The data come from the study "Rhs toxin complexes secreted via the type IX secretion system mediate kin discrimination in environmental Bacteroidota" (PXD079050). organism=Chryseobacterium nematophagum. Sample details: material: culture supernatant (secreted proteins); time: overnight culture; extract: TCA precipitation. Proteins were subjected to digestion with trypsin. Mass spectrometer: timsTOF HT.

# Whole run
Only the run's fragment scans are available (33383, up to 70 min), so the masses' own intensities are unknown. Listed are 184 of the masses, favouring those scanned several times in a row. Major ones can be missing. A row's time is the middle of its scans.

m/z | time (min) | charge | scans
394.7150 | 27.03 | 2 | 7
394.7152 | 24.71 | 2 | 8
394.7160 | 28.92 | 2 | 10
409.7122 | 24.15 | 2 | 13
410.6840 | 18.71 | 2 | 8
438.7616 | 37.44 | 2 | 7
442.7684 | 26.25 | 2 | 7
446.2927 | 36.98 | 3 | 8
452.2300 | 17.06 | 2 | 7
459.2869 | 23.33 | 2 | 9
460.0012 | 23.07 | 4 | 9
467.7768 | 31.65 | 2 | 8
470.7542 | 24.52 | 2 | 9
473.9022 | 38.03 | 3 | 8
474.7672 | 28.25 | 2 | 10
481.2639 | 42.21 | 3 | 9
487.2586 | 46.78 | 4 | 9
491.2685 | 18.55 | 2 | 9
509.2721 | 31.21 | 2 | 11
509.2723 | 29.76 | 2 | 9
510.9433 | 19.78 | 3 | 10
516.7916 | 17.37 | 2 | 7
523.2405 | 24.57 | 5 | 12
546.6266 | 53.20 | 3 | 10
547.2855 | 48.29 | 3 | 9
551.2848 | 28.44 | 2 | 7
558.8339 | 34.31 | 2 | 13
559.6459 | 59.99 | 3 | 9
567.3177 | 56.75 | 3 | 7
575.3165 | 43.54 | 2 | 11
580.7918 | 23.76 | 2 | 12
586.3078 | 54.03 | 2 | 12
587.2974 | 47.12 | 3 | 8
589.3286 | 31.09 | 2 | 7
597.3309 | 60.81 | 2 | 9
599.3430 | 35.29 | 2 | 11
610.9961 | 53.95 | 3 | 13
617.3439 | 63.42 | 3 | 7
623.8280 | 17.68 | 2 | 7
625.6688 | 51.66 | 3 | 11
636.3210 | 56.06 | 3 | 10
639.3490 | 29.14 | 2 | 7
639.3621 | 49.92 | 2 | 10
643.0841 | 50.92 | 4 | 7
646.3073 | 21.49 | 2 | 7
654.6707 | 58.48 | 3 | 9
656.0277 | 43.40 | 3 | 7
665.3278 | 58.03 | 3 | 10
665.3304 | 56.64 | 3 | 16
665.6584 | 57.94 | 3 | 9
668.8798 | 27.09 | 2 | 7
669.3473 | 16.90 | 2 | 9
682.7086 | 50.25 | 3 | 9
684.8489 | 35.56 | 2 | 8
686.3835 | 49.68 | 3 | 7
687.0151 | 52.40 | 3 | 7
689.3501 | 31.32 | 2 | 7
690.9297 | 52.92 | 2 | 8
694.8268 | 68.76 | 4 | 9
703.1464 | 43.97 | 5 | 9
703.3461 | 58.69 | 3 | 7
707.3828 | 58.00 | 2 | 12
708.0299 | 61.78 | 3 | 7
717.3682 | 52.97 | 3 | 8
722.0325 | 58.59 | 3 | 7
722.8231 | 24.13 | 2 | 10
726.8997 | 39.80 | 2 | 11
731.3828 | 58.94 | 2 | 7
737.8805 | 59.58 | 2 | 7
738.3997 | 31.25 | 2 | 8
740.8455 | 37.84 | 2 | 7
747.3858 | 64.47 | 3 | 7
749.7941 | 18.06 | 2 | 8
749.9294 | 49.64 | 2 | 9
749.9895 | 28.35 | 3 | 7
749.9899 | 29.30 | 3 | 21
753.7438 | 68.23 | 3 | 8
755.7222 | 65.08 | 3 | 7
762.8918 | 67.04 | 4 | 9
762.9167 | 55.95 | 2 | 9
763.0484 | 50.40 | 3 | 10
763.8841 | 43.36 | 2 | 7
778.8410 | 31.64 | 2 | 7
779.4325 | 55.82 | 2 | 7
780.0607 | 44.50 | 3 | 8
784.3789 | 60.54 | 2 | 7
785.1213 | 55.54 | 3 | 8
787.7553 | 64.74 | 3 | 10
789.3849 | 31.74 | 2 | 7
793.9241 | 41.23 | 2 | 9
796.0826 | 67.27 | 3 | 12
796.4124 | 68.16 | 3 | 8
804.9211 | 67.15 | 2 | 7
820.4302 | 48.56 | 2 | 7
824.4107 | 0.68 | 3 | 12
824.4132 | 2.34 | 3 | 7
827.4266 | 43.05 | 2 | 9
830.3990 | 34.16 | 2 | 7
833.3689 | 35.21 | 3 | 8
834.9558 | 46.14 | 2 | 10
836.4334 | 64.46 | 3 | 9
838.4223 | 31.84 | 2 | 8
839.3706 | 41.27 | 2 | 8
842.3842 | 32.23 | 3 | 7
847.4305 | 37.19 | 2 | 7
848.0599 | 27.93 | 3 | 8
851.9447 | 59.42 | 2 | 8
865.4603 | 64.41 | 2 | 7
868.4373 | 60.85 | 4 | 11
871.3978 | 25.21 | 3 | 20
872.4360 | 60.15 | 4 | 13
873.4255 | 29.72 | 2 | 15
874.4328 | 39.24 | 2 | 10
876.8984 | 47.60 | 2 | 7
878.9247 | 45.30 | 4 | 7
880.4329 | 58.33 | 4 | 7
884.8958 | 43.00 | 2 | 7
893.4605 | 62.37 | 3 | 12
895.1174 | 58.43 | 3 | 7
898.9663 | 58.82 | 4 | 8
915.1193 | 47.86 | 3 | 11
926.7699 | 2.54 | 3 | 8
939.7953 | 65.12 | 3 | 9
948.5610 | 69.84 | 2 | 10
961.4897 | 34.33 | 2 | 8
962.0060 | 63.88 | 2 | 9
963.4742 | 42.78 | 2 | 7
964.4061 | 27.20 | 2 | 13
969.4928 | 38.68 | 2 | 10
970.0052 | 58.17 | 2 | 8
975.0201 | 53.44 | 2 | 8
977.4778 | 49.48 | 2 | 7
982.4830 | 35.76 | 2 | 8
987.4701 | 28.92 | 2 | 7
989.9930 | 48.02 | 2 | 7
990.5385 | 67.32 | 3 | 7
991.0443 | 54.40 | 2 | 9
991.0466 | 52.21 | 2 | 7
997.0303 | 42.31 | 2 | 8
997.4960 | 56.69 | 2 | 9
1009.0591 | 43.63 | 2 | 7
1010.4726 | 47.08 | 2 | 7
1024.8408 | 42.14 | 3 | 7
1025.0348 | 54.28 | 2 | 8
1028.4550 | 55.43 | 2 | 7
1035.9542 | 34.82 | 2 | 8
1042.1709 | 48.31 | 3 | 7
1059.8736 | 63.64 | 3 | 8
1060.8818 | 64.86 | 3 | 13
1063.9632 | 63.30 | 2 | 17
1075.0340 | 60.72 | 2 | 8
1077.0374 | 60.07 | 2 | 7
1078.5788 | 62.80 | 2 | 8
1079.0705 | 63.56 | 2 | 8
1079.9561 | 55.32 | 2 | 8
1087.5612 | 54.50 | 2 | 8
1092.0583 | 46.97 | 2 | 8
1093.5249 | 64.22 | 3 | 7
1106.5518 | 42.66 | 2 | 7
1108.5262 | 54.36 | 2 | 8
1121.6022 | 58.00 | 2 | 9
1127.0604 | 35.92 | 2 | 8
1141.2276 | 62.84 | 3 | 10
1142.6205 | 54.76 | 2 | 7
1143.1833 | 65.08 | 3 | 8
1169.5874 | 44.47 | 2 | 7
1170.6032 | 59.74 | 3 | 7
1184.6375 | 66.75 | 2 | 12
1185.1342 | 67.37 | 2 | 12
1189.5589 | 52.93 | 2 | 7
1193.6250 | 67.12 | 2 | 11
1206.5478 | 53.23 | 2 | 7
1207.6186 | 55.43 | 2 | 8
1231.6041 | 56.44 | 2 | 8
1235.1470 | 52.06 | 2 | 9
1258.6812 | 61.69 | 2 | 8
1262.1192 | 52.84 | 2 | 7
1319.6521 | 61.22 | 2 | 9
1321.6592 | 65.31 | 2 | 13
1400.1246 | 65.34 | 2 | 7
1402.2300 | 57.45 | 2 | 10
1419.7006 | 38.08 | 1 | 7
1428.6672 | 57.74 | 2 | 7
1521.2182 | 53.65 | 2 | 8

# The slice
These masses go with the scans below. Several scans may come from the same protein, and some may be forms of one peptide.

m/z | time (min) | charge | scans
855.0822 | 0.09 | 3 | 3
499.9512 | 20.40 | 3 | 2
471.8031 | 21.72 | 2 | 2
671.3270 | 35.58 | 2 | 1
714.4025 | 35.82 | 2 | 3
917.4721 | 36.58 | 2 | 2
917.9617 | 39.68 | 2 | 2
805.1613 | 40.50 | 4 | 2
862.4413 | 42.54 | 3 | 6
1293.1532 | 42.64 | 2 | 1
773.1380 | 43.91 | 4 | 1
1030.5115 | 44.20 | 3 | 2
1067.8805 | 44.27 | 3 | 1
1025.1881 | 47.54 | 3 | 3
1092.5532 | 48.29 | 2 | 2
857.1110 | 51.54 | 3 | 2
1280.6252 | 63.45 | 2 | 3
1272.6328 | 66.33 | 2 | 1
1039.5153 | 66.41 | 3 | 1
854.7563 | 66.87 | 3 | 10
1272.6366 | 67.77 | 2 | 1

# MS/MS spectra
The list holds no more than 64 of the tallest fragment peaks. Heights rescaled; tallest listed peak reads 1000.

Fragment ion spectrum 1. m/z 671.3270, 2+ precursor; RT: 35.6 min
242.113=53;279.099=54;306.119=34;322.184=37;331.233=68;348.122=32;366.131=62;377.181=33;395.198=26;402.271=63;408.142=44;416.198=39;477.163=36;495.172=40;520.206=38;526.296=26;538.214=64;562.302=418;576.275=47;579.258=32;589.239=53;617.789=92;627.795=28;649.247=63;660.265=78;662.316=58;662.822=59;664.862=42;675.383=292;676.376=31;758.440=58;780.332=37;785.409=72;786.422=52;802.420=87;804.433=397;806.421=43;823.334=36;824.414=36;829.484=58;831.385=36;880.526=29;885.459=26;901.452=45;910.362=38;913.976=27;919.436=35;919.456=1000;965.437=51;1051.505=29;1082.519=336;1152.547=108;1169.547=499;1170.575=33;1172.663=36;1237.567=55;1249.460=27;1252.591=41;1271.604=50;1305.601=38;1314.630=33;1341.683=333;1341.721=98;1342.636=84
Peak assignments:
| m/z | ion |
|---|---|
| 331.23 | y3 |
| 402.27 | y4 |
| 562.30 | y5 |
| 675.38 | y6 |
| 804.43 | y7 |
| 919.46 | y8 |
| 1082.52 | y9 |
| 1169.55 | y10 |
| 538.21 | b5 |
| 780.33 | b7 |
| 786.42 | y7-H2O |
| 901.45 | y8-H2O |
| 576.28 | y10-H2O^2 |
| 1252.59 | y11-H2O |
| 242.11 | b3-H2O |
| 520.21 | b5-H2O |
| 649.25 | b6-H2O |
| 662.32 | precursor-H2O^2 |
| 279.10 | int(YD) |
| 348.12 | int(SYD-H2O) |
| 366.13 | int(SYD) |
| 408.14 | int(YDE) |
| 416.20 | int(IC[Carbamidomethyl]AA) |
| 495.17 | int(SYDE) |
| 662.82 | precursor-H2O^2 isotope |
Possible peptides:
  ATSYDEIC[Carbamidomethyl]AAIK 99%

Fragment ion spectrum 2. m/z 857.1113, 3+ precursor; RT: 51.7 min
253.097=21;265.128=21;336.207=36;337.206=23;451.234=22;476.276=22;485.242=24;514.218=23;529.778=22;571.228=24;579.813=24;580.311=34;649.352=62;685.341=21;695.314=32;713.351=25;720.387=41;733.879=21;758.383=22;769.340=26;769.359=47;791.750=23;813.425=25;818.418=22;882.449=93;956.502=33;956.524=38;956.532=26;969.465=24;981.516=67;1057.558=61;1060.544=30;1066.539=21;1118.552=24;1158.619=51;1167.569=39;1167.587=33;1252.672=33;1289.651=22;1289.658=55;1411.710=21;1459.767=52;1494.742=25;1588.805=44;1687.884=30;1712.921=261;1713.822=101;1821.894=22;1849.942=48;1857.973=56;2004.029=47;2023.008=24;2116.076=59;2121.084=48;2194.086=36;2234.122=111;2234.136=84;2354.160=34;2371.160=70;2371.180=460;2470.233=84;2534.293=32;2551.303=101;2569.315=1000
Peak assignments:
| m/z | ion |
|---|---|
| 649.35 | y6 |
| 720.39 | y7 |
| 956.52 | y9 |
| 1057.56 | y10 |
| 1158.62 | y11 |
| 579.81 | y11^2 |
| 1289.65 | y12 |
| 1459.77 | y14 |
| 1588.81 | y15 |
| 1687.88 | y16 |
| 1857.97 | y18 |
| 2234.12 | y21 |
| 2371.18 | y22 |
| 2470.23 | y23 |
| 336.21 | b3 |
| 451.23 | b4 |
| 769.36 | b7 |
| 882.45 | b8 |
| 981.52 | b9 |
| 1167.59 | b11 |
| 1411.71 | b13 |
| 1849.94 | b17 |
| 2194.09 | b21 |
| 2354.16 | y22-NH3 |
| 695.31 | b6-NH3 |
| 1494.74 | b14-H2O |
| 2004.03 | b19-H2O |
| 2569.32 | precursor |
| 580.31 | y11^2 isotope |
Possible peptides:
  VVHDNFGIVEGLMTTVHATTATQK 99%

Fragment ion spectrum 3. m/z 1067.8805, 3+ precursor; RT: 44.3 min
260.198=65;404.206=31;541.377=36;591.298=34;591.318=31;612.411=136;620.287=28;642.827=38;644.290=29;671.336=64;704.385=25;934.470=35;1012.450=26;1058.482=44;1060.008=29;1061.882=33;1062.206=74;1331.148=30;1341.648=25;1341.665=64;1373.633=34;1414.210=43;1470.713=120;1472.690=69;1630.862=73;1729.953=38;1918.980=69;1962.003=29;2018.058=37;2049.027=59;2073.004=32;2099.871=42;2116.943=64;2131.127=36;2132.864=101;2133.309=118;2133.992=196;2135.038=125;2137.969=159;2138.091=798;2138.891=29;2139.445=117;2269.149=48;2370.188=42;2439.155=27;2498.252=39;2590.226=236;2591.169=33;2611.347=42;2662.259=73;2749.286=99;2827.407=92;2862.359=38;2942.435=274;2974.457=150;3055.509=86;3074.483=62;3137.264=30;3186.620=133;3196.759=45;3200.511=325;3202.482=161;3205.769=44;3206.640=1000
Peak assignments:
| m/z | ion |
|---|---|
| 260.20 | y2 |
| 591.30 | y5 |
| 704.39 | y6 |
| 934.47 | y8 |
| 642.83 | y11^2 |
| 1341.67 | y12 |
| 671.34 | y12^2 |
| 1472.69 | y13 |
| 2590.23 | y23 |
| 1331.15 | y24^2 |
| 2974.46 | y27 |
| 541.38 | b5 |
| 612.41 | b6 |
| 1630.86 | b15 |
| 1729.95 | b16 |
| 2131.13 | b20 |
| 2498.25 | b23 |
| 2611.35 | b24 |
| 2827.41 | b26 |
| 1414.21 | b26^2 |
| 2942.44 | b27 |
| 3055.51 | b28 |
| 1061.88 | precursor-H2O^3 |
| 1062.21 | precursor-NH3^3 |
| 644.29 | int(PSKDDT) |
Possible peptides:
  KVILSAPSKDDTPMFVMGVNHTELTDDIK 99%

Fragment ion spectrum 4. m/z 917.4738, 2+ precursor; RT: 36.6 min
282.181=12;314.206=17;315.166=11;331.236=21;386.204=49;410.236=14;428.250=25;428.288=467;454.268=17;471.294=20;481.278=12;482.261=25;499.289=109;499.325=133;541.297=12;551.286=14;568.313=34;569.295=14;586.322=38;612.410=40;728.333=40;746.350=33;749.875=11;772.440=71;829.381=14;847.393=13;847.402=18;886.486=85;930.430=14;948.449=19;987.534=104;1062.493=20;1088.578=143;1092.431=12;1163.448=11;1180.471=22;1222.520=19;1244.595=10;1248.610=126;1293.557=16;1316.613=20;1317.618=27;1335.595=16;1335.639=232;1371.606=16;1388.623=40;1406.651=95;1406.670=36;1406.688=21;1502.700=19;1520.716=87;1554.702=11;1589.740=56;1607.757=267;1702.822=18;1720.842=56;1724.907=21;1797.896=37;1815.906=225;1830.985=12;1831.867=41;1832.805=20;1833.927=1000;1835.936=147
Peak assignments:
| m/z | ion |
|---|---|
| 331.24 | y3 |
| 428.29 | y4 |
| 499.33 | y5 |
| 612.41 | y6 |
| 772.44 | y7 |
| 886.49 | y8 |
| 987.53 | y9 |
| 1088.58 | y10 |
| 1248.61 | y11 |
| 1335.64 | y12 |
| 1406.67 | y13 |
| 1520.72 | y14 |
| 1607.76 | y15 |
| 1720.84 | y16 |
| 314.21 | b3 |
| 428.25 | b4 |
| 499.29 | b5 |
| 586.32 | b6 |
| 746.35 | b7 |
| 847.40 | b8 |
| 948.45 | b9 |
| 1062.49 | b10 |
| 1222.52 | b11 |
| 1335.60 | b12 |
| 1406.65 | b13 |
| 1502.70 | y14-H2O |
| 1589.74 | y15-H2O |
| 1702.82 | y16-H2O |
| 410.24 | b4-H2O |
| 481.28 | b5-H2O |
| 482.26 | b5-NH3 |
| 568.31 | b6-H2O |
| 569.30 | b6-NH3 |
| 728.33 | b7-H2O |
| 829.38 | b8-H2O |
| 930.43 | b9-H2O |
| 1388.62 | b13-H2O |
| 471.29 | a5 |
| 1833.93 | precursor |
| 282.18 | int(LAP) |
| 315.17 | int(LSN) |
| 386.20 | int(LSNA) |
Possible peptides:
  ILSNASC[Carbamidomethyl]TTNC[Carbamidomethyl]LAPLAK 99%

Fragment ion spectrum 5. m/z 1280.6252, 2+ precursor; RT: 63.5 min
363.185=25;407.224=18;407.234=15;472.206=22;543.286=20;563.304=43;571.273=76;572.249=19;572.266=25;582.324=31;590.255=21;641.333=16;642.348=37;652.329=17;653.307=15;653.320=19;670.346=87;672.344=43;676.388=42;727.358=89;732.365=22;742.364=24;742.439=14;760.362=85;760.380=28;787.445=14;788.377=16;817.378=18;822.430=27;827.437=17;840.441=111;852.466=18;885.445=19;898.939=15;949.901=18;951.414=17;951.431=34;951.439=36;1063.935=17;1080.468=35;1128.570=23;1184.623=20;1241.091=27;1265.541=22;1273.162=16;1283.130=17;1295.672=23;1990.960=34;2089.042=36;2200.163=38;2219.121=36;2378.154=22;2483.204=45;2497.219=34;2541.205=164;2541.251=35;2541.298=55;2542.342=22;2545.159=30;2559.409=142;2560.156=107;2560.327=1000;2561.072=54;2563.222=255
Peak assignments:
| m/z | ion |
|---|---|
| 407.23 | y3 |
| 641.33 | y5 |
| 788.38 | y6 |
| 951.43 | y7 |
| 1080.47 | y8 |
| 1265.54 | y10 |
| 2089.04 | y18 |
| 472.21 | b4 |
| 571.27 | b5 |
| 670.35 | b6 |
| 727.36 | b7 |
| 840.44 | b8 |
| 1295.67 | b12 |
| 1990.96 | b18 |
| 652.33 | b6-H2O |
| 653.32 | b6-NH3 |
| 822.43 | b8-H2O |
| 642.35 | a6 |
Possible peptides:
  DNIEVVGINDLINAEYM[Oxidation]AYM[Oxidation]LK 99%

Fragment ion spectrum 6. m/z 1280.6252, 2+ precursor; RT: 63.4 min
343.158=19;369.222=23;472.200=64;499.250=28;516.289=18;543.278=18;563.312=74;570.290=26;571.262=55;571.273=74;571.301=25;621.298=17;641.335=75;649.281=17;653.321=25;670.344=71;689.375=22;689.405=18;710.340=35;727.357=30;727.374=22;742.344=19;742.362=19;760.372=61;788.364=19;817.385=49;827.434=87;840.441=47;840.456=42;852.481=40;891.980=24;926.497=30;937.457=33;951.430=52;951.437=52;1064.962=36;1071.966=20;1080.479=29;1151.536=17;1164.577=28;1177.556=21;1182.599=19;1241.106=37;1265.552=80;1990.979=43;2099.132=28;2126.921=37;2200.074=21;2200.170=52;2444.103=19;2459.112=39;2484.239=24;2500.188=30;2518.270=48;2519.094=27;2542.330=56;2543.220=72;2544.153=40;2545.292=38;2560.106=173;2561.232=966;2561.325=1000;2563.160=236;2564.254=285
The same precursor as scan 5 and at about the same time. The peaks in common include scan 5's b7, b8, b18, y5, y6, y7, y8 and y10.
Peak assignments:
| m/z | ion |
|---|---|
| 570.29 | y4 |
| 641.34 | y5 |
| 788.36 | y6 |
| 951.43 | y7 |
| 1080.48 | y8 |
| 1265.55 | y10 |
| 343.16 | b3 |
| 472.20 | b4 |
| 571.27 | b5 |
| 670.34 | b6 |
| 727.36 | b7 |
| 840.44 | b8 |
| 1182.60 | b11 |
| 1990.98 | b18 |
| 2200.07 | y19-H2O |
| 653.32 | b6-NH3 |
| 710.34 | b7-NH3 |
| 937.46 | b9-NH3 |
| 1164.58 | b11-H2O |
| 543.28 | a5 |
Possible peptides:
  DNIEVVGINDLINAEYM[Oxidation]AYM[Oxidation]LK 99%

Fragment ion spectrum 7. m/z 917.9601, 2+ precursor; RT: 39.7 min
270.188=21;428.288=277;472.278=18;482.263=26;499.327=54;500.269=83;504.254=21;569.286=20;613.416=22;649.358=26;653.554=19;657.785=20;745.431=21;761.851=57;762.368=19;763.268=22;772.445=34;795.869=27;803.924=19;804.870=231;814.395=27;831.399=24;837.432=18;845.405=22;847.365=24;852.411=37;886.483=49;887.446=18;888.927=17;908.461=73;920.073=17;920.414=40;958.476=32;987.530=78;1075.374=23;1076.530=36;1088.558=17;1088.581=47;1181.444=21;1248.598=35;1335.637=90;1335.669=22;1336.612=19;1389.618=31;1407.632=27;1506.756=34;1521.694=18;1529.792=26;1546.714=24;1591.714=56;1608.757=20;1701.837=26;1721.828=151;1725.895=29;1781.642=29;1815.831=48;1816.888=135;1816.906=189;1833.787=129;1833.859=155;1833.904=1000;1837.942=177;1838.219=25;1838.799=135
Against scan 4, this peptide measures about 0.97 Da heavier. Shared peaks include scan 4's y4, y5, y7, y8, y9, y10, y11 and y12. Moved by the same mass: that scan's b5 to 500.27, b13 to 1407.63, y14 to 1521.69, y15 to 1608.76, y16 to 1721.83.
Peak assignments:
| m/z | ion |
|---|---|
| 428.29 | y4 |
| 499.33 | y5 |
| 772.45 | y7 |
| 886.48 | y8 |
| 987.53 | y9 |
| 1088.58 | y10 |
| 1248.60 | y11 |
| 1335.64 | y12 |
| 1521.69 | y14 |
| 1608.76 | y15 |
| 804.87 | y15^2 |
| 1721.83 | y16 |
| 500.27 | b5 |
| 1336.61 | b12 |
| 1407.63 | b13 |
| 1591.71 | y15-NH3 |
| 795.87 | y15-H2O^2 |
| 852.41 | y16-H2O^2 |
| 482.26 | b5-H2O |
| 569.29 | b6-H2O |
| 1389.62 | b13-H2O |
| 472.28 | a5 |
Possible peptides:
  ILSN[Deamidated]ASC[Carbamidomethyl]TTNC[Carbamidomethyl]LAPLAK 95%

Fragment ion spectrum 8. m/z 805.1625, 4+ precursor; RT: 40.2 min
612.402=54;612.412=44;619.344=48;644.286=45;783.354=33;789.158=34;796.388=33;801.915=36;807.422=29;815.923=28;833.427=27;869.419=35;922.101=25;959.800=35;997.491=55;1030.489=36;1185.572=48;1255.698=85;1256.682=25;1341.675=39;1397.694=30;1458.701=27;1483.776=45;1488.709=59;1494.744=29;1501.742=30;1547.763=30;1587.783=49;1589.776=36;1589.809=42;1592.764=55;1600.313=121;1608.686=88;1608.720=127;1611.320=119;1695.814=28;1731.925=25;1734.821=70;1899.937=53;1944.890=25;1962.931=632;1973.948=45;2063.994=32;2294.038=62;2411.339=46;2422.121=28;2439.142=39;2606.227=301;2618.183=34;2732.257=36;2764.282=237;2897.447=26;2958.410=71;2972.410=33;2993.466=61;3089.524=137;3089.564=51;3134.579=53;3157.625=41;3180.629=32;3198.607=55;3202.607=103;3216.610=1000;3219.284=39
Against scan 3, the neutral mass is about 16.00 Da heavier. Shared peaks include scan 3's b6 and y12. Moved by the same mass: scan 3's b27 to 2958.41, y13 to 1488.71, y23 to 2606.23.
Peak assignments:
| m/z | ion |
|---|---|
| 833.43 | y7 |
| 1185.57 | y10 |
| 1341.68 | y12 |
| 1488.71 | y13 |
| 1587.78 | y14 |
| 1734.82 | y15 |
| 1962.93 | y17 |
| 2063.99 | y18 |
| 2294.04 | y20 |
| 2422.12 | y21 |
| 2606.23 | y23 |
| 869.42 | y23^3 |
| 2764.28 | y25 |
| 922.10 | y25^3 |
| 959.80 | y26^3 |
| 997.49 | y27^3 |
| 3089.52 | y28 |
| 612.41 | b6 |
| 1255.70 | b12 |
| 1483.78 | b14 |
| 815.92 | b15^2 |
| 2958.41 | b27 |
| 1944.89 | y17-H2O |
| 2972.41 | y27-H2O |
| 619.34 | b12-H2O^2 |
| 807.42 | b15-NH3^2 |
| 789.16 | precursor-CH4SO^4 |
| 644.29 | int(PSKDDT) |
Possible peptides:
  KVILSAPSKDDTPMFVM[Oxidation]GVNHTELTDDIK 99%

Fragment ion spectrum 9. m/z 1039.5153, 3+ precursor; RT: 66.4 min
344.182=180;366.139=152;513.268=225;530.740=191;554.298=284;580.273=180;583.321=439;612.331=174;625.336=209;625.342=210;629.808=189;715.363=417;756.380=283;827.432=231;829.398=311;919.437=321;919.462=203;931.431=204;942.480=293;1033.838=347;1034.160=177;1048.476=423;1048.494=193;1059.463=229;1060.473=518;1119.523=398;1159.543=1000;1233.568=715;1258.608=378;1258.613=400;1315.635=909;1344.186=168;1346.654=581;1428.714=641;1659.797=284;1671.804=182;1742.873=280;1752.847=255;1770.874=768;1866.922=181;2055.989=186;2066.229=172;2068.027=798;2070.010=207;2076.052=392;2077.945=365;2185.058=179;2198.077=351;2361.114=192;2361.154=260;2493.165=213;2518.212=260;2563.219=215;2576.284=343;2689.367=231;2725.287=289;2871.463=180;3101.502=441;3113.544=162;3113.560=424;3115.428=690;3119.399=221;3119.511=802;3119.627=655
Peak assignments:
| m/z | ion |
|---|---|
| 554.30 | y4 |
| 625.34 | y5 |
| 756.38 | y6 |
| 919.44 | y7 |
| 1048.48 | y8 |
| 1119.52 | y9 |
| 1233.57 | y10 |
| 1346.65 | y11 |
| 931.43 | b8 |
| 1060.47 | b9 |
| 530.74 | b9^2 |
| 1159.54 | b10 |
| 580.27 | b10^2 |
| 1258.61 | b11 |
| 629.81 | b11^2 |
| 1315.64 | b12 |
| 1428.71 | b13 |
| 829.40 | b15^2 |
| 1770.87 | b16 |
| 942.48 | b17^2 |
| 2198.08 | b20 |
| 2361.15 | b21 |
| 2563.22 | b23 |
| 1752.85 | b16-H2O |
| 1866.92 | b17-NH3 |
| 1742.87 | a16 |
| 1033.84 | precursor-NH3^3 |
Possible peptides:
  AMTERDNIEVVGINDLINAEYMAYMLK 99%

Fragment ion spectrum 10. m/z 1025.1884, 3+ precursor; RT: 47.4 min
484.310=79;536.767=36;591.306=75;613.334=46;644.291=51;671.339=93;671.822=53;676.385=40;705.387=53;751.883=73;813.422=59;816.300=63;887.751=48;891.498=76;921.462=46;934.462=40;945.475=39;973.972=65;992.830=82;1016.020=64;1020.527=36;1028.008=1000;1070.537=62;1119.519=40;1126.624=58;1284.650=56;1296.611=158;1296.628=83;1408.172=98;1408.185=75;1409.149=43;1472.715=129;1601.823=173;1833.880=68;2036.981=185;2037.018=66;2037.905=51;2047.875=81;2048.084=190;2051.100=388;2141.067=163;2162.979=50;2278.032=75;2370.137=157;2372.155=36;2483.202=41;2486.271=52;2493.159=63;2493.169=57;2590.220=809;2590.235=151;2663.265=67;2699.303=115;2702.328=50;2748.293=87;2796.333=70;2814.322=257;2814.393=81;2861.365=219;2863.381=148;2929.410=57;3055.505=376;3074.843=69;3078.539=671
Compared with scan 3, this peptide measures about 128.08 Da lighter. The peaks in common include that scan's y5, y8, y12^2, y13 and y23. Moved by the same mass: scan 3's b23 to 2370.14 (b22 here), b26 to 2699.30 (b25 here), b27 to 2814.32 (b26 here).
Peak assignments:
| m/z | ion |
|---|---|
| 591.31 | y5 |
| 934.46 | y8 |
| 1284.65 | y11 |
| 671.34 | y12^2 |
| 1472.72 | y13 |
| 973.97 | y17^2 |
| 2162.98 | y19 |
| 2278.03 | y20 |
| 2493.16 | y22 |
| 2590.22 | y23 |
| 2748.29 | y25 |
| 2861.37 | y26 |
| 484.31 | b5 |
| 751.88 | b14^2 |
| 1601.82 | b15 |
| 1070.54 | b20^2 |
| 2370.14 | b22 |
| 2483.20 | b23 |
| 2699.30 | b25 |
| 2814.32 | b26 |
| 2796.33 | b26-H2O |
| 644.29 | int(PSKDDT) |
Possible peptides:
  VILSAPSKDDTPMFVMGVNHTELTDDIK 99%

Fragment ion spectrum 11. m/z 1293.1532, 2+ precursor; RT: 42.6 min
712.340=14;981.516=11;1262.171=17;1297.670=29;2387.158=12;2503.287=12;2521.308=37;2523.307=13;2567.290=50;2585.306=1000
Peak assignments:
| m/z | ion |
|---|---|
| 2387.16 | y22 |
| 712.34 | b6 |
| 981.52 | b9 |
| 2585.31 | precursor |
Possible peptides:
  VVHDNFGIVEGLM[Oxidation]TTVHATTATQK 60%

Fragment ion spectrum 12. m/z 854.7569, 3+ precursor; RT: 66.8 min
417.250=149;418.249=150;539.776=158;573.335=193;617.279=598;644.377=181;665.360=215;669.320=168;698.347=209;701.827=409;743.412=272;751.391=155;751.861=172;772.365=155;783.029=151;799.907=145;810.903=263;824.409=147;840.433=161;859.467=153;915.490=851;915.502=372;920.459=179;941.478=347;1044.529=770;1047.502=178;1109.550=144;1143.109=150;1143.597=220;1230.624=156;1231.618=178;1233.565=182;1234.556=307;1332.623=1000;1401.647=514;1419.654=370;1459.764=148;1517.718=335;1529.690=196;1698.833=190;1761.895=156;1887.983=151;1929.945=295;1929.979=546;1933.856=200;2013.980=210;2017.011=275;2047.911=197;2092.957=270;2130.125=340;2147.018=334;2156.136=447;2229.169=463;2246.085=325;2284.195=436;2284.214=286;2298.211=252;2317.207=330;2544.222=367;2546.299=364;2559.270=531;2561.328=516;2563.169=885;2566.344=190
Peak assignments:
| m/z | ion |
|---|---|
| 417.25 | y4 |
| 915.49 | y9 |
| 1044.53 | y10 |
| 1143.60 | y11 |
| 1230.62 | y12 |
| 665.36 | y13^2 |
| 2284.20 | y22 |
| 772.37 | b7 |
| 1047.50 | b9 |
| 1233.57 | b11 |
| 617.28 | b11^2 |
| 1332.62 | b12 |
| 1419.65 | b13 |
| 1933.86 | b18 |
| 1401.65 | b13-H2O |
| 701.83 | b13-NH3^2 |
| 1231.62 | y12 isotope |
Possible peptides:
  YDSVHGIFQGEVSVEGNDLVVNGK 90%

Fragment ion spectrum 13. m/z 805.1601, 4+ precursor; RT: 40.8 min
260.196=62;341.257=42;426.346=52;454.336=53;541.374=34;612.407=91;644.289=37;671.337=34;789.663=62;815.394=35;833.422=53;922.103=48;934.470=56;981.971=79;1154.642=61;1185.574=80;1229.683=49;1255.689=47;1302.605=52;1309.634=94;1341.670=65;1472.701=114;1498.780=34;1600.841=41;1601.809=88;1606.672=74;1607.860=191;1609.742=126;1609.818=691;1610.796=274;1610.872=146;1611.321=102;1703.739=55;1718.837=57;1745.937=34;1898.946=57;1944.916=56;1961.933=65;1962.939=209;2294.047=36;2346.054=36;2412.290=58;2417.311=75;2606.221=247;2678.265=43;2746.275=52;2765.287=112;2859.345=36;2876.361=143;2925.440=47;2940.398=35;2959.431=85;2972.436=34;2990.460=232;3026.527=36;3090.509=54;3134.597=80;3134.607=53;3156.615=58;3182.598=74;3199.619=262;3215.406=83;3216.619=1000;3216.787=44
The same precursor as scan 8. A modification may sit on another residue here, which would move the fragments between the two sites. The peaks in common include scan 8's b12, y7, y10, y12, y17, y20, y23 and y25^3.
Peak assignments:
| m/z | ion |
|---|---|
| 260.20 | y2 |
| 833.42 | y7 |
| 934.47 | y8 |
| 1185.57 | y10 |
| 1341.67 | y12 |
| 671.34 | y12^2 |
| 1472.70 | y13 |
| 1718.84 | y15 |
| 1962.94 | y17 |
| 981.97 | y17^2 |
| 2294.05 | y20 |
| 2606.22 | y23 |
| 922.10 | y25^3 |
| 2990.46 | y27 |
| 341.26 | b3 |
| 454.34 | b4 |
| 541.37 | b5 |
| 612.41 | b6 |
| 1154.64 | b11 |
| 1255.69 | b12 |
| 1745.94 | b16 |
| 1898.95 | y17-CH4SO |
| 1944.92 | y17-H2O |
| 2746.28 | y25-H2O |
| 2859.35 | y26-H2O |
| 2972.44 | y27-H2O |
| 2940.40 | b27-H2O |
| 426.35 | a4 |
| 644.29 | int(PSKDDT) |
Possible peptides:
  KVILSAPSKDDTPM[Oxidation]FVMGVNHTELTDDIK 95%

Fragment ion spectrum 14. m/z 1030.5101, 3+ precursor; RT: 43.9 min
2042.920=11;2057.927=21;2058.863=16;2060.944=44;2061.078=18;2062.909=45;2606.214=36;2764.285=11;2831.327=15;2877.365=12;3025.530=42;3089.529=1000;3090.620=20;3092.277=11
Peak assignments:
| m/z | ion |
|---|---|
| 2606.21 | y23 |
| 2764.29 | y25 |
| 2877.37 | y26 |
| 3089.53 | precursor |
Possible peptides:
  VILSAPSKDDTPMFVM[Oxidation]GVNHTELTDDIK 30%
  VILSAPSKDDTPM[Oxidation]FVMGVNHTELTDDIK 30%
These differ only in where the modification sits.

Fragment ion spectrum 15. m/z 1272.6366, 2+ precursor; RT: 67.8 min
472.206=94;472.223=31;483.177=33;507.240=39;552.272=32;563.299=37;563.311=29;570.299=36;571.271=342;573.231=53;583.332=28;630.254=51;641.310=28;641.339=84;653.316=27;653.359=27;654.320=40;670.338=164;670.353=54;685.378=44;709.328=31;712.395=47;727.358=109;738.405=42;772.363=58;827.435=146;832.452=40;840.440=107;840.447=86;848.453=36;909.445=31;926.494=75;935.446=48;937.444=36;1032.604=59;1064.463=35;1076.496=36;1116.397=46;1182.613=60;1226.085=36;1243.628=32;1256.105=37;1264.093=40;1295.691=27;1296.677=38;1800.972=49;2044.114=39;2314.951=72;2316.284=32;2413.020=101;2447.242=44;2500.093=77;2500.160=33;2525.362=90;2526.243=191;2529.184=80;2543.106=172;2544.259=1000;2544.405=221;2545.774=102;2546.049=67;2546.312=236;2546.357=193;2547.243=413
Compared with scan 5, the neutral mass is about 15.98 Da lighter. Shared peaks include that scan's b4, b5, b6, b7, b8, b12 and y5. Moved by the same mass: scan 5's y7 to 935.45.
Peak assignments:
| m/z | ion |
|---|---|
| 570.30 | y4 |
| 641.34 | y5 |
| 772.36 | y6 |
| 935.45 | y7 |
| 1064.46 | y8 |
| 909.45 | y15^2 |
| 472.21 | b4 |
| 571.27 | b5 |
| 670.34 | b6 |
| 727.36 | b7 |
| 840.45 | b8 |
| 1182.61 | b11 |
| 1295.69 | b12 |
| 653.32 | b6-NH3 |
| 937.44 | b9-NH3 |
| 1264.09 | precursor-NH3^2 |
Possible peptides:
  DNIEVVGINDLINAEYMAYM[Oxidation]LK 98%

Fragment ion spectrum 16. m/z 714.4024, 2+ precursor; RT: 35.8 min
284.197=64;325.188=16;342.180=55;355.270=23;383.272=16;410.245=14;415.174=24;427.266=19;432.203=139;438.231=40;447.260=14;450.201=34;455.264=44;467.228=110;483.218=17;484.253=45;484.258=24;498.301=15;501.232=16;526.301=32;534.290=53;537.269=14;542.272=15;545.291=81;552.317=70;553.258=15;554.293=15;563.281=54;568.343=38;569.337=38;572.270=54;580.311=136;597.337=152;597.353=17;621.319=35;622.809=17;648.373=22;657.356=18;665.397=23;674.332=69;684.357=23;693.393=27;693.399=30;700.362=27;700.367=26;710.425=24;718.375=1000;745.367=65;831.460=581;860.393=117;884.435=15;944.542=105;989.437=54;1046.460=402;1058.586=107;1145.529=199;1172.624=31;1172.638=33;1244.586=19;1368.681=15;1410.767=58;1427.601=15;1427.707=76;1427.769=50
Peak assignments:
| m/z | ion |
|---|---|
| 447.26 | y5 |
| 534.29 | y6 |
| 621.32 | y7 |
| 718.38 | y8 |
| 831.46 | y9 |
| 944.54 | y10 |
| 1058.59 | y11 |
| 1172.62 | y12 |
| 484.25 | b5 |
| 597.34 | b6 |
| 710.43 | b7 |
| 700.36 | y8-H2O |
| 467.23 | b5-NH3 |
| 580.31 | b6-NH3 |
| 693.39 | b7-NH3 |
| 342.18 | int(LNN) |
| 455.26 | int(LNNI) |
| 501.23 | int(PSSTGA) |
Possible peptides:
  AALNNIIPSSTGAAK 99%

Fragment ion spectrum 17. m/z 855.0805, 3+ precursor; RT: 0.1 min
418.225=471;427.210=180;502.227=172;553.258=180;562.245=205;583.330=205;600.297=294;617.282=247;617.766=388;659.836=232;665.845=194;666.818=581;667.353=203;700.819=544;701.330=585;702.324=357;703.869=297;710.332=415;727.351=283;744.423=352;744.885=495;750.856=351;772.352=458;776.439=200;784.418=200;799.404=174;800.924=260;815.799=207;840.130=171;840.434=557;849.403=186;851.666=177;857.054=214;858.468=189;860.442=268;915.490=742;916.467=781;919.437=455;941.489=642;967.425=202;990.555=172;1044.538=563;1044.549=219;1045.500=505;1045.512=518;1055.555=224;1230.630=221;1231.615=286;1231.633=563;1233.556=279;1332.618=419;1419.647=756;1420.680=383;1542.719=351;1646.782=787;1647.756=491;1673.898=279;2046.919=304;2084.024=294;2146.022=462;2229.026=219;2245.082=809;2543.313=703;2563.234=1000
Peak assignments:
| m/z | ion |
|---|---|
| 418.23 | y4 |
| 916.47 | y9 |
| 1045.51 | y10 |
| 1231.62 | y12 |
| 665.85 | y13^2 |
| 772.35 | b7 |
| 919.44 | b8 |
| 1233.56 | b11 |
| 617.28 | b11^2 |
| 1332.62 | b12 |
| 666.82 | b12^2 |
| 1419.65 | b13 |
| 710.33 | b13^2 |
| 1647.76 | b15 |
| 967.43 | b18^2 |
| 2046.92 | b19 |
| 2146.02 | b20 |
| 2245.08 | b21 |
| 701.33 | b13-H2O^2 |
| 750.86 | b14-H2O^2 |
| 849.40 | precursor-NH3^3 |
| 2563.23 | precursor |
Possible peptides:
  YDSVHGIFQGEVSVEGNDLVVN[Deamidated]GK 50%
  YDSVHGIFQGEVSVEGNDLVVNGK picked at isotope +1 15%
  YDSVHGIFQGEVSVEGN[Deamidated]DLVVNGK 10%

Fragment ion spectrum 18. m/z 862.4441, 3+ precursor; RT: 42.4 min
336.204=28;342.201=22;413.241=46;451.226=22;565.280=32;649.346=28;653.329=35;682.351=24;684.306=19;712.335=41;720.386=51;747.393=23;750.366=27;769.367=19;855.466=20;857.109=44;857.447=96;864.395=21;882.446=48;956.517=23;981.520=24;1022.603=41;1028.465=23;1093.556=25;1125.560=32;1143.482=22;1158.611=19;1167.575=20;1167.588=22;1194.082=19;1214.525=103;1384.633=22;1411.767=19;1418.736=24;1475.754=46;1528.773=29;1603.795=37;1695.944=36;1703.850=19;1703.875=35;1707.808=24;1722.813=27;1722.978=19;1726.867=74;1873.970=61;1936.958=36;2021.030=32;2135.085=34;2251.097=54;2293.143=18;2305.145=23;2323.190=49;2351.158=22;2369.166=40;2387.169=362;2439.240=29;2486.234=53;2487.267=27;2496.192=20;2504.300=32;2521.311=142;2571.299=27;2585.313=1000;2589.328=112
Relative to scan 2, this peptide measures about 16.00 Da heavier. Shared peaks include that scan's b7, b8, b9, b11, y6, y7, y9 and y11. Moved by the same mass: scan 2's y14 to 1475.75, y16 to 1703.88, y18 to 1873.97, y22 to 2387.17, y23 to 2486.23.
Peak assignments:
| m/z | ion |
|---|---|
| 649.35 | y6 |
| 720.39 | y7 |
| 857.45 | y8 |
| 956.52 | y9 |
| 1158.61 | y11 |
| 653.33 | y12^2 |
| 1418.74 | y13 |
| 1475.75 | y14 |
| 1703.88 | y16 |
| 1873.97 | y18 |
| 2021.03 | y19 |
| 2135.09 | y20 |
| 1125.56 | y21^2 |
| 2387.17 | y22 |
| 1194.08 | y22^2 |
| 2486.23 | y23 |
| 336.20 | b3 |
| 451.23 | b4 |
| 565.28 | b5 |
| 712.34 | b6 |
| 769.37 | b7 |
| 882.45 | b8 |
| 981.52 | b9 |
| 1167.58 | b11 |
| 1528.77 | b14 |
| 1936.96 | b18 |
| 2439.24 | b23 |
| 1093.56 | y21-CH4SO^2 |
| 2369.17 | y22-H2O |
| 2293.14 | b22-H2O |
| 2585.31 | precursor |
| 342.20 | int(IVE) |
Possible peptides:
  VVHDNFGIVEGLM[Oxidation]TTVHATTATQK 99%

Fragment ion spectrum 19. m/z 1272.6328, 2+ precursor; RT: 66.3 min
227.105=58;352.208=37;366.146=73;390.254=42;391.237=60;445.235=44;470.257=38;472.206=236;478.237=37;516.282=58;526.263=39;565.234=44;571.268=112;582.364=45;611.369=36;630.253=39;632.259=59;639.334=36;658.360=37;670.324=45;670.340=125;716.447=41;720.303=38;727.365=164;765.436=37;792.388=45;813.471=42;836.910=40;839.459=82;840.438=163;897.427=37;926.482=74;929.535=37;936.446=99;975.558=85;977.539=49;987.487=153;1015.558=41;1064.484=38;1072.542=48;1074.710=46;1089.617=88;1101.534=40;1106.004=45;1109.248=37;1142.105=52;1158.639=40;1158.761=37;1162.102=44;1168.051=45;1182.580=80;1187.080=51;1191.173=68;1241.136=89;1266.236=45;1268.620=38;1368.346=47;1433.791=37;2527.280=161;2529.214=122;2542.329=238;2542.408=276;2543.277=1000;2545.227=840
Same precursor as scan 15. A modification may sit on another residue here, which would move the fragments between the two sites. Recurring here: scan 15's b4, b5, b6, b7, b8 and y8.
Peak assignments:
| m/z | ion |
|---|---|
| 391.24 | y3 |
| 1064.48 | y8 |
| 987.49 | y17^2 |
| 1101.53 | y19^2 |
| 472.21 | b4 |
| 571.27 | b5 |
| 670.34 | b6 |
| 727.37 | b7 |
| 840.44 | b8 |
| 1182.58 | b11 |
Possible peptides:
  DNIEVVGINDLINAEYM[Oxidation]AYMLK 90%

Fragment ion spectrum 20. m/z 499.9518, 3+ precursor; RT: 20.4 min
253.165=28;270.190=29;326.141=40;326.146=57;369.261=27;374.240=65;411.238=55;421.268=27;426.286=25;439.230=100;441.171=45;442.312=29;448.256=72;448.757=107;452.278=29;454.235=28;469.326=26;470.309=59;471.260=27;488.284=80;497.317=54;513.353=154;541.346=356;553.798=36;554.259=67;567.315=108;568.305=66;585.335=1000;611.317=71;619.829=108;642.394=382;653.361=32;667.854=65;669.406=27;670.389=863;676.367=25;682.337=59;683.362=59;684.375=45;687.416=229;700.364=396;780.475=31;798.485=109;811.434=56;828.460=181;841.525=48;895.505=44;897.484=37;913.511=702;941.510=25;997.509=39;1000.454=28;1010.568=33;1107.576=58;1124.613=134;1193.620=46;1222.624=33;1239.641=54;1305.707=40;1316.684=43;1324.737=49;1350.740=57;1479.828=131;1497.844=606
Peak assignments:
| m/z | ion |
|---|---|
| 374.24 | y3 |
| 488.28 | y4 |
| 585.34 | y5 |
| 700.36 | y6 |
| 828.46 | y7 |
| 270.19 | b2 |
| 369.26 | b3 |
| 470.31 | b4 |
| 541.35 | b5 |
| 670.39 | b6 |
| 798.49 | b7 |
| 913.51 | b8 |
| 1010.57 | b9 |
| 1124.61 | b10 |
| 619.83 | b11^2 |
| 676.37 | b12^2 |
| 471.26 | y4-NH3 |
| 568.31 | y5-NH3 |
| 811.43 | y7-NH3 |
| 684.38 | y12-NH3^2 |
| 253.17 | b2-NH3 |
| 653.36 | b6-NH3 |
| 780.48 | b7-H2O |
| 895.51 | b8-H2O |
| 448.26 | b8-H2O^2 |
| 1107.58 | b10-NH3 |
| 553.80 | b10-H2O^2 |
| 611.32 | b11-NH3^2 |
| 667.85 | b12-NH3^2 |
| 442.31 | a4 |
| 513.35 | a5 |
| 642.39 | a6 |
| 1497.84 | precursor |
| 326.15 | int(PNN) |
| 439.23 | int(PNNL) |
| 441.17 | int(DPNN) |
Possible peptides:
  IRVTAEKDPNNLK 99%

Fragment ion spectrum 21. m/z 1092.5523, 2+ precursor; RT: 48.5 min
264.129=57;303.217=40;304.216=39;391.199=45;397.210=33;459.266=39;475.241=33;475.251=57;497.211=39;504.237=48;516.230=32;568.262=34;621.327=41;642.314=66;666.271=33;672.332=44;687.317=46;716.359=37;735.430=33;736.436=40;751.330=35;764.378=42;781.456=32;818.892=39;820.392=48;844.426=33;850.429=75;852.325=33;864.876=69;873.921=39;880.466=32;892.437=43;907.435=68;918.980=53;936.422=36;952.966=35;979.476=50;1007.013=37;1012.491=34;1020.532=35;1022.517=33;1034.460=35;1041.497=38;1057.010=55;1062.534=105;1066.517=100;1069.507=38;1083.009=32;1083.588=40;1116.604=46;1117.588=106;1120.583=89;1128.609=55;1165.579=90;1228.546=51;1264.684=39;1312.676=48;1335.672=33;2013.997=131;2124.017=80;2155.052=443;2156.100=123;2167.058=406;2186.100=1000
Peak assignments:
| m/z | ion |
|---|---|
| 303.22 | y2 |
| 475.25 | y4 |
| 850.43 | y7 |
| 979.48 | y8 |
| 1066.52 | y9 |
| 1165.58 | y10 |
| 1335.67 | y12 |
| 2014.00 | y18 |
| 716.36 | b7-H2O |
Possible peptides:
  GILGYTEDAVVSQ[Deamidated]DFIGDKR 70%

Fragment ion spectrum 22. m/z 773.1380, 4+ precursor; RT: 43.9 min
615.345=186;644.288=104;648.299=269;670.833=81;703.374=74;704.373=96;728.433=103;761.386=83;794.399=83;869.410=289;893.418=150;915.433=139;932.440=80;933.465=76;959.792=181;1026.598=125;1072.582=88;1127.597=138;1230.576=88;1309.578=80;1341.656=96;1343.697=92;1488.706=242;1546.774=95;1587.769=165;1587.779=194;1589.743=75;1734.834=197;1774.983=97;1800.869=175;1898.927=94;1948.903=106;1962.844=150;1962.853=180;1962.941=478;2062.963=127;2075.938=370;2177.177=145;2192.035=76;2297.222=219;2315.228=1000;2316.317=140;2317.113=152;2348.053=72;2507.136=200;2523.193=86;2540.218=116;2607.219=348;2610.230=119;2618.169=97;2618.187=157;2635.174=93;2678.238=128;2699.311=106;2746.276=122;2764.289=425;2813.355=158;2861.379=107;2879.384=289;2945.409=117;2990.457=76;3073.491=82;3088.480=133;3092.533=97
Relative to scan 13, this peptide measures about 128.09 Da lighter. The peaks in common include that scan's y12, y17 and y27. Shifted by that mass: scan 13's b12 to 1127.60 (b11 here).
Peak assignments:
| m/z | ion |
|---|---|
| 1341.66 | y12 |
| 1488.71 | y13 |
| 1587.77 | y14 |
| 794.40 | y14^2 |
| 1734.83 | y15 |
| 1962.94 | y17 |
| 869.41 | y23^3 |
| 2764.29 | y25 |
| 959.79 | y26^3 |
| 2990.46 | y27 |
| 1127.60 | b11 |
| 1898.93 | y17-CH4SO |
| 2746.28 | y25-H2O |
| 2813.36 | y26-CH4SO |
| 644.29 | int(PSKDDT) |
Possible peptides:
  VILSAPSKDDTPMFVM[Oxidation]GVNHTELTDDIK 90%

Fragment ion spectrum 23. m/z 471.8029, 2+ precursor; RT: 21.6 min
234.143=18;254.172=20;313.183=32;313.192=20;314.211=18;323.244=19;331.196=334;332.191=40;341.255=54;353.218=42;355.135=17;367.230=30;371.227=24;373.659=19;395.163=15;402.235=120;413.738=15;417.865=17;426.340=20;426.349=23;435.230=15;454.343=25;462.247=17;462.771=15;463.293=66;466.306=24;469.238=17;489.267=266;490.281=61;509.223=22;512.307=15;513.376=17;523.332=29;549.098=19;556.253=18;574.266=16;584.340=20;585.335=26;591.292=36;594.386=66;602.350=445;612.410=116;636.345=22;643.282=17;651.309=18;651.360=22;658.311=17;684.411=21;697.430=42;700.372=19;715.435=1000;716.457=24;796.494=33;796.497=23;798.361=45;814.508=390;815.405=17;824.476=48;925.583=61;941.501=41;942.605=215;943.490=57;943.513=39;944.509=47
Compared with scan 3, the neutral mass is about 2259.03 Da lighter. Shared peaks include scan 3's b6. Moved by the same mass: scan 3's b28 to 796.49 (b8 here), y23 to 331.20 (y3 here), y27 to 715.44 (y7 here).
Peak assignments:
| m/z | ion |
|---|---|
| 234.14 | y2 |
| 331.20 | y3 |
| 402.24 | y4 |
| 489.27 | y5 |
| 602.35 | y6 |
| 715.44 | y7 |
| 814.51 | y8 |
| 341.26 | b3 |
| 454.34 | b4 |
| 612.41 | b6 |
| 796.49 | b8 |
| 313.18 | y3-H2O |
| 584.34 | y6-H2O |
| 697.43 | y7-H2O |
| 323.24 | b3-H2O |
| 463.29 | precursor-NH3^2 |
| 942.61 | precursor |
Possible peptides:
  KVILSAPSK 99%

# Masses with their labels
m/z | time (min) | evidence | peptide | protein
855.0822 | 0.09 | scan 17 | YDSVHGIFQGEVSVEGNDLVVN[Deamidated]GK (only a guess) | gap, if the peptide is right
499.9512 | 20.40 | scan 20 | IRVTAEKDPNNLK | gap
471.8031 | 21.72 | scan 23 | KVILSAPSK | gap
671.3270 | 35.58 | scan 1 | ATSYDEIC[Carbamidomethyl]AAIK | gap
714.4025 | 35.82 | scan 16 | AALNNIIPSSTGAAK | gap
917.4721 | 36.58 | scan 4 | ILSNASC[Carbamidomethyl]TTNC[Carbamidomethyl]LAPLAK | gap
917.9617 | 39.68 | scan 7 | ILSN[Deamidated]ASC[Carbamidomethyl]TTNC[Carbamidomethyl]LAPLAK | gap
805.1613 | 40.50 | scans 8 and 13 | KVILSAPSKDDTPMFVM[Oxidation]GVNHTELTDDIK | gap
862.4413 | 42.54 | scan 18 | VVHDNFGIVEGLM[Oxidation]TTVHATTATQK | gap
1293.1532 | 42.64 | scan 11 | VVHDNFGIVEGLM[Oxidation]TTVHATTATQK (uncertain) | gap, if the peptide is right
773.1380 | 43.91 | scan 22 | VILSAPSKDDTPMFVM[Oxidation]GVNHTELTDDIK | gap
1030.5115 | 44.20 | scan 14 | VILSAPSKDDTPMFVM[Oxidation]GVNHTELTDDIK (only a guess) | gap, if the peptide is right
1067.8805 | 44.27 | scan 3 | KVILSAPSKDDTPMFVMGVNHTELTDDIK | gap
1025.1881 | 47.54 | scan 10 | VILSAPSKDDTPMFVMGVNHTELTDDIK | gap
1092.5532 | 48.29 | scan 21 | GILGYTEDAVVSQ[Deamidated]DFIGDKR (uncertain) | gap, if the peptide is right
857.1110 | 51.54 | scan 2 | VVHDNFGIVEGLMTTVHATTATQK | gap
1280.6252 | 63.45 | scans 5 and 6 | DNIEVVGINDLINAEYM[Oxidation]AYM[Oxidation]LK | gap
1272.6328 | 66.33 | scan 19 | DNIEVVGINDLINAEYM[Oxidation]AYMLK | gap
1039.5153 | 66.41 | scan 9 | AMTERDNIEVVGINDLINAEYMAYMLK | gap
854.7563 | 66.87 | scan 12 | YDSVHGIFQGEVSVEGNDLVVNGK | gap
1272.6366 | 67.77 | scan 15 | DNIEVVGINDLINAEYMAYM[Oxidation]LK | gap

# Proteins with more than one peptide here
- Scans 1, 2, 3, 4, 5, 6, 7, 8, 9, 10, 12, 13, 15, 16, 18, 19, 20, 22 and 23: 11 peptides of Glyceraldehyde-3-phosphate dehydrogenase (gap, A0A3M7L5I1). These scans cover residues 21-71, 73-85, 117-186, 201-215 and 252-263 of its 334 residues. Scans 11, 14, 17 and 21 may belong here too.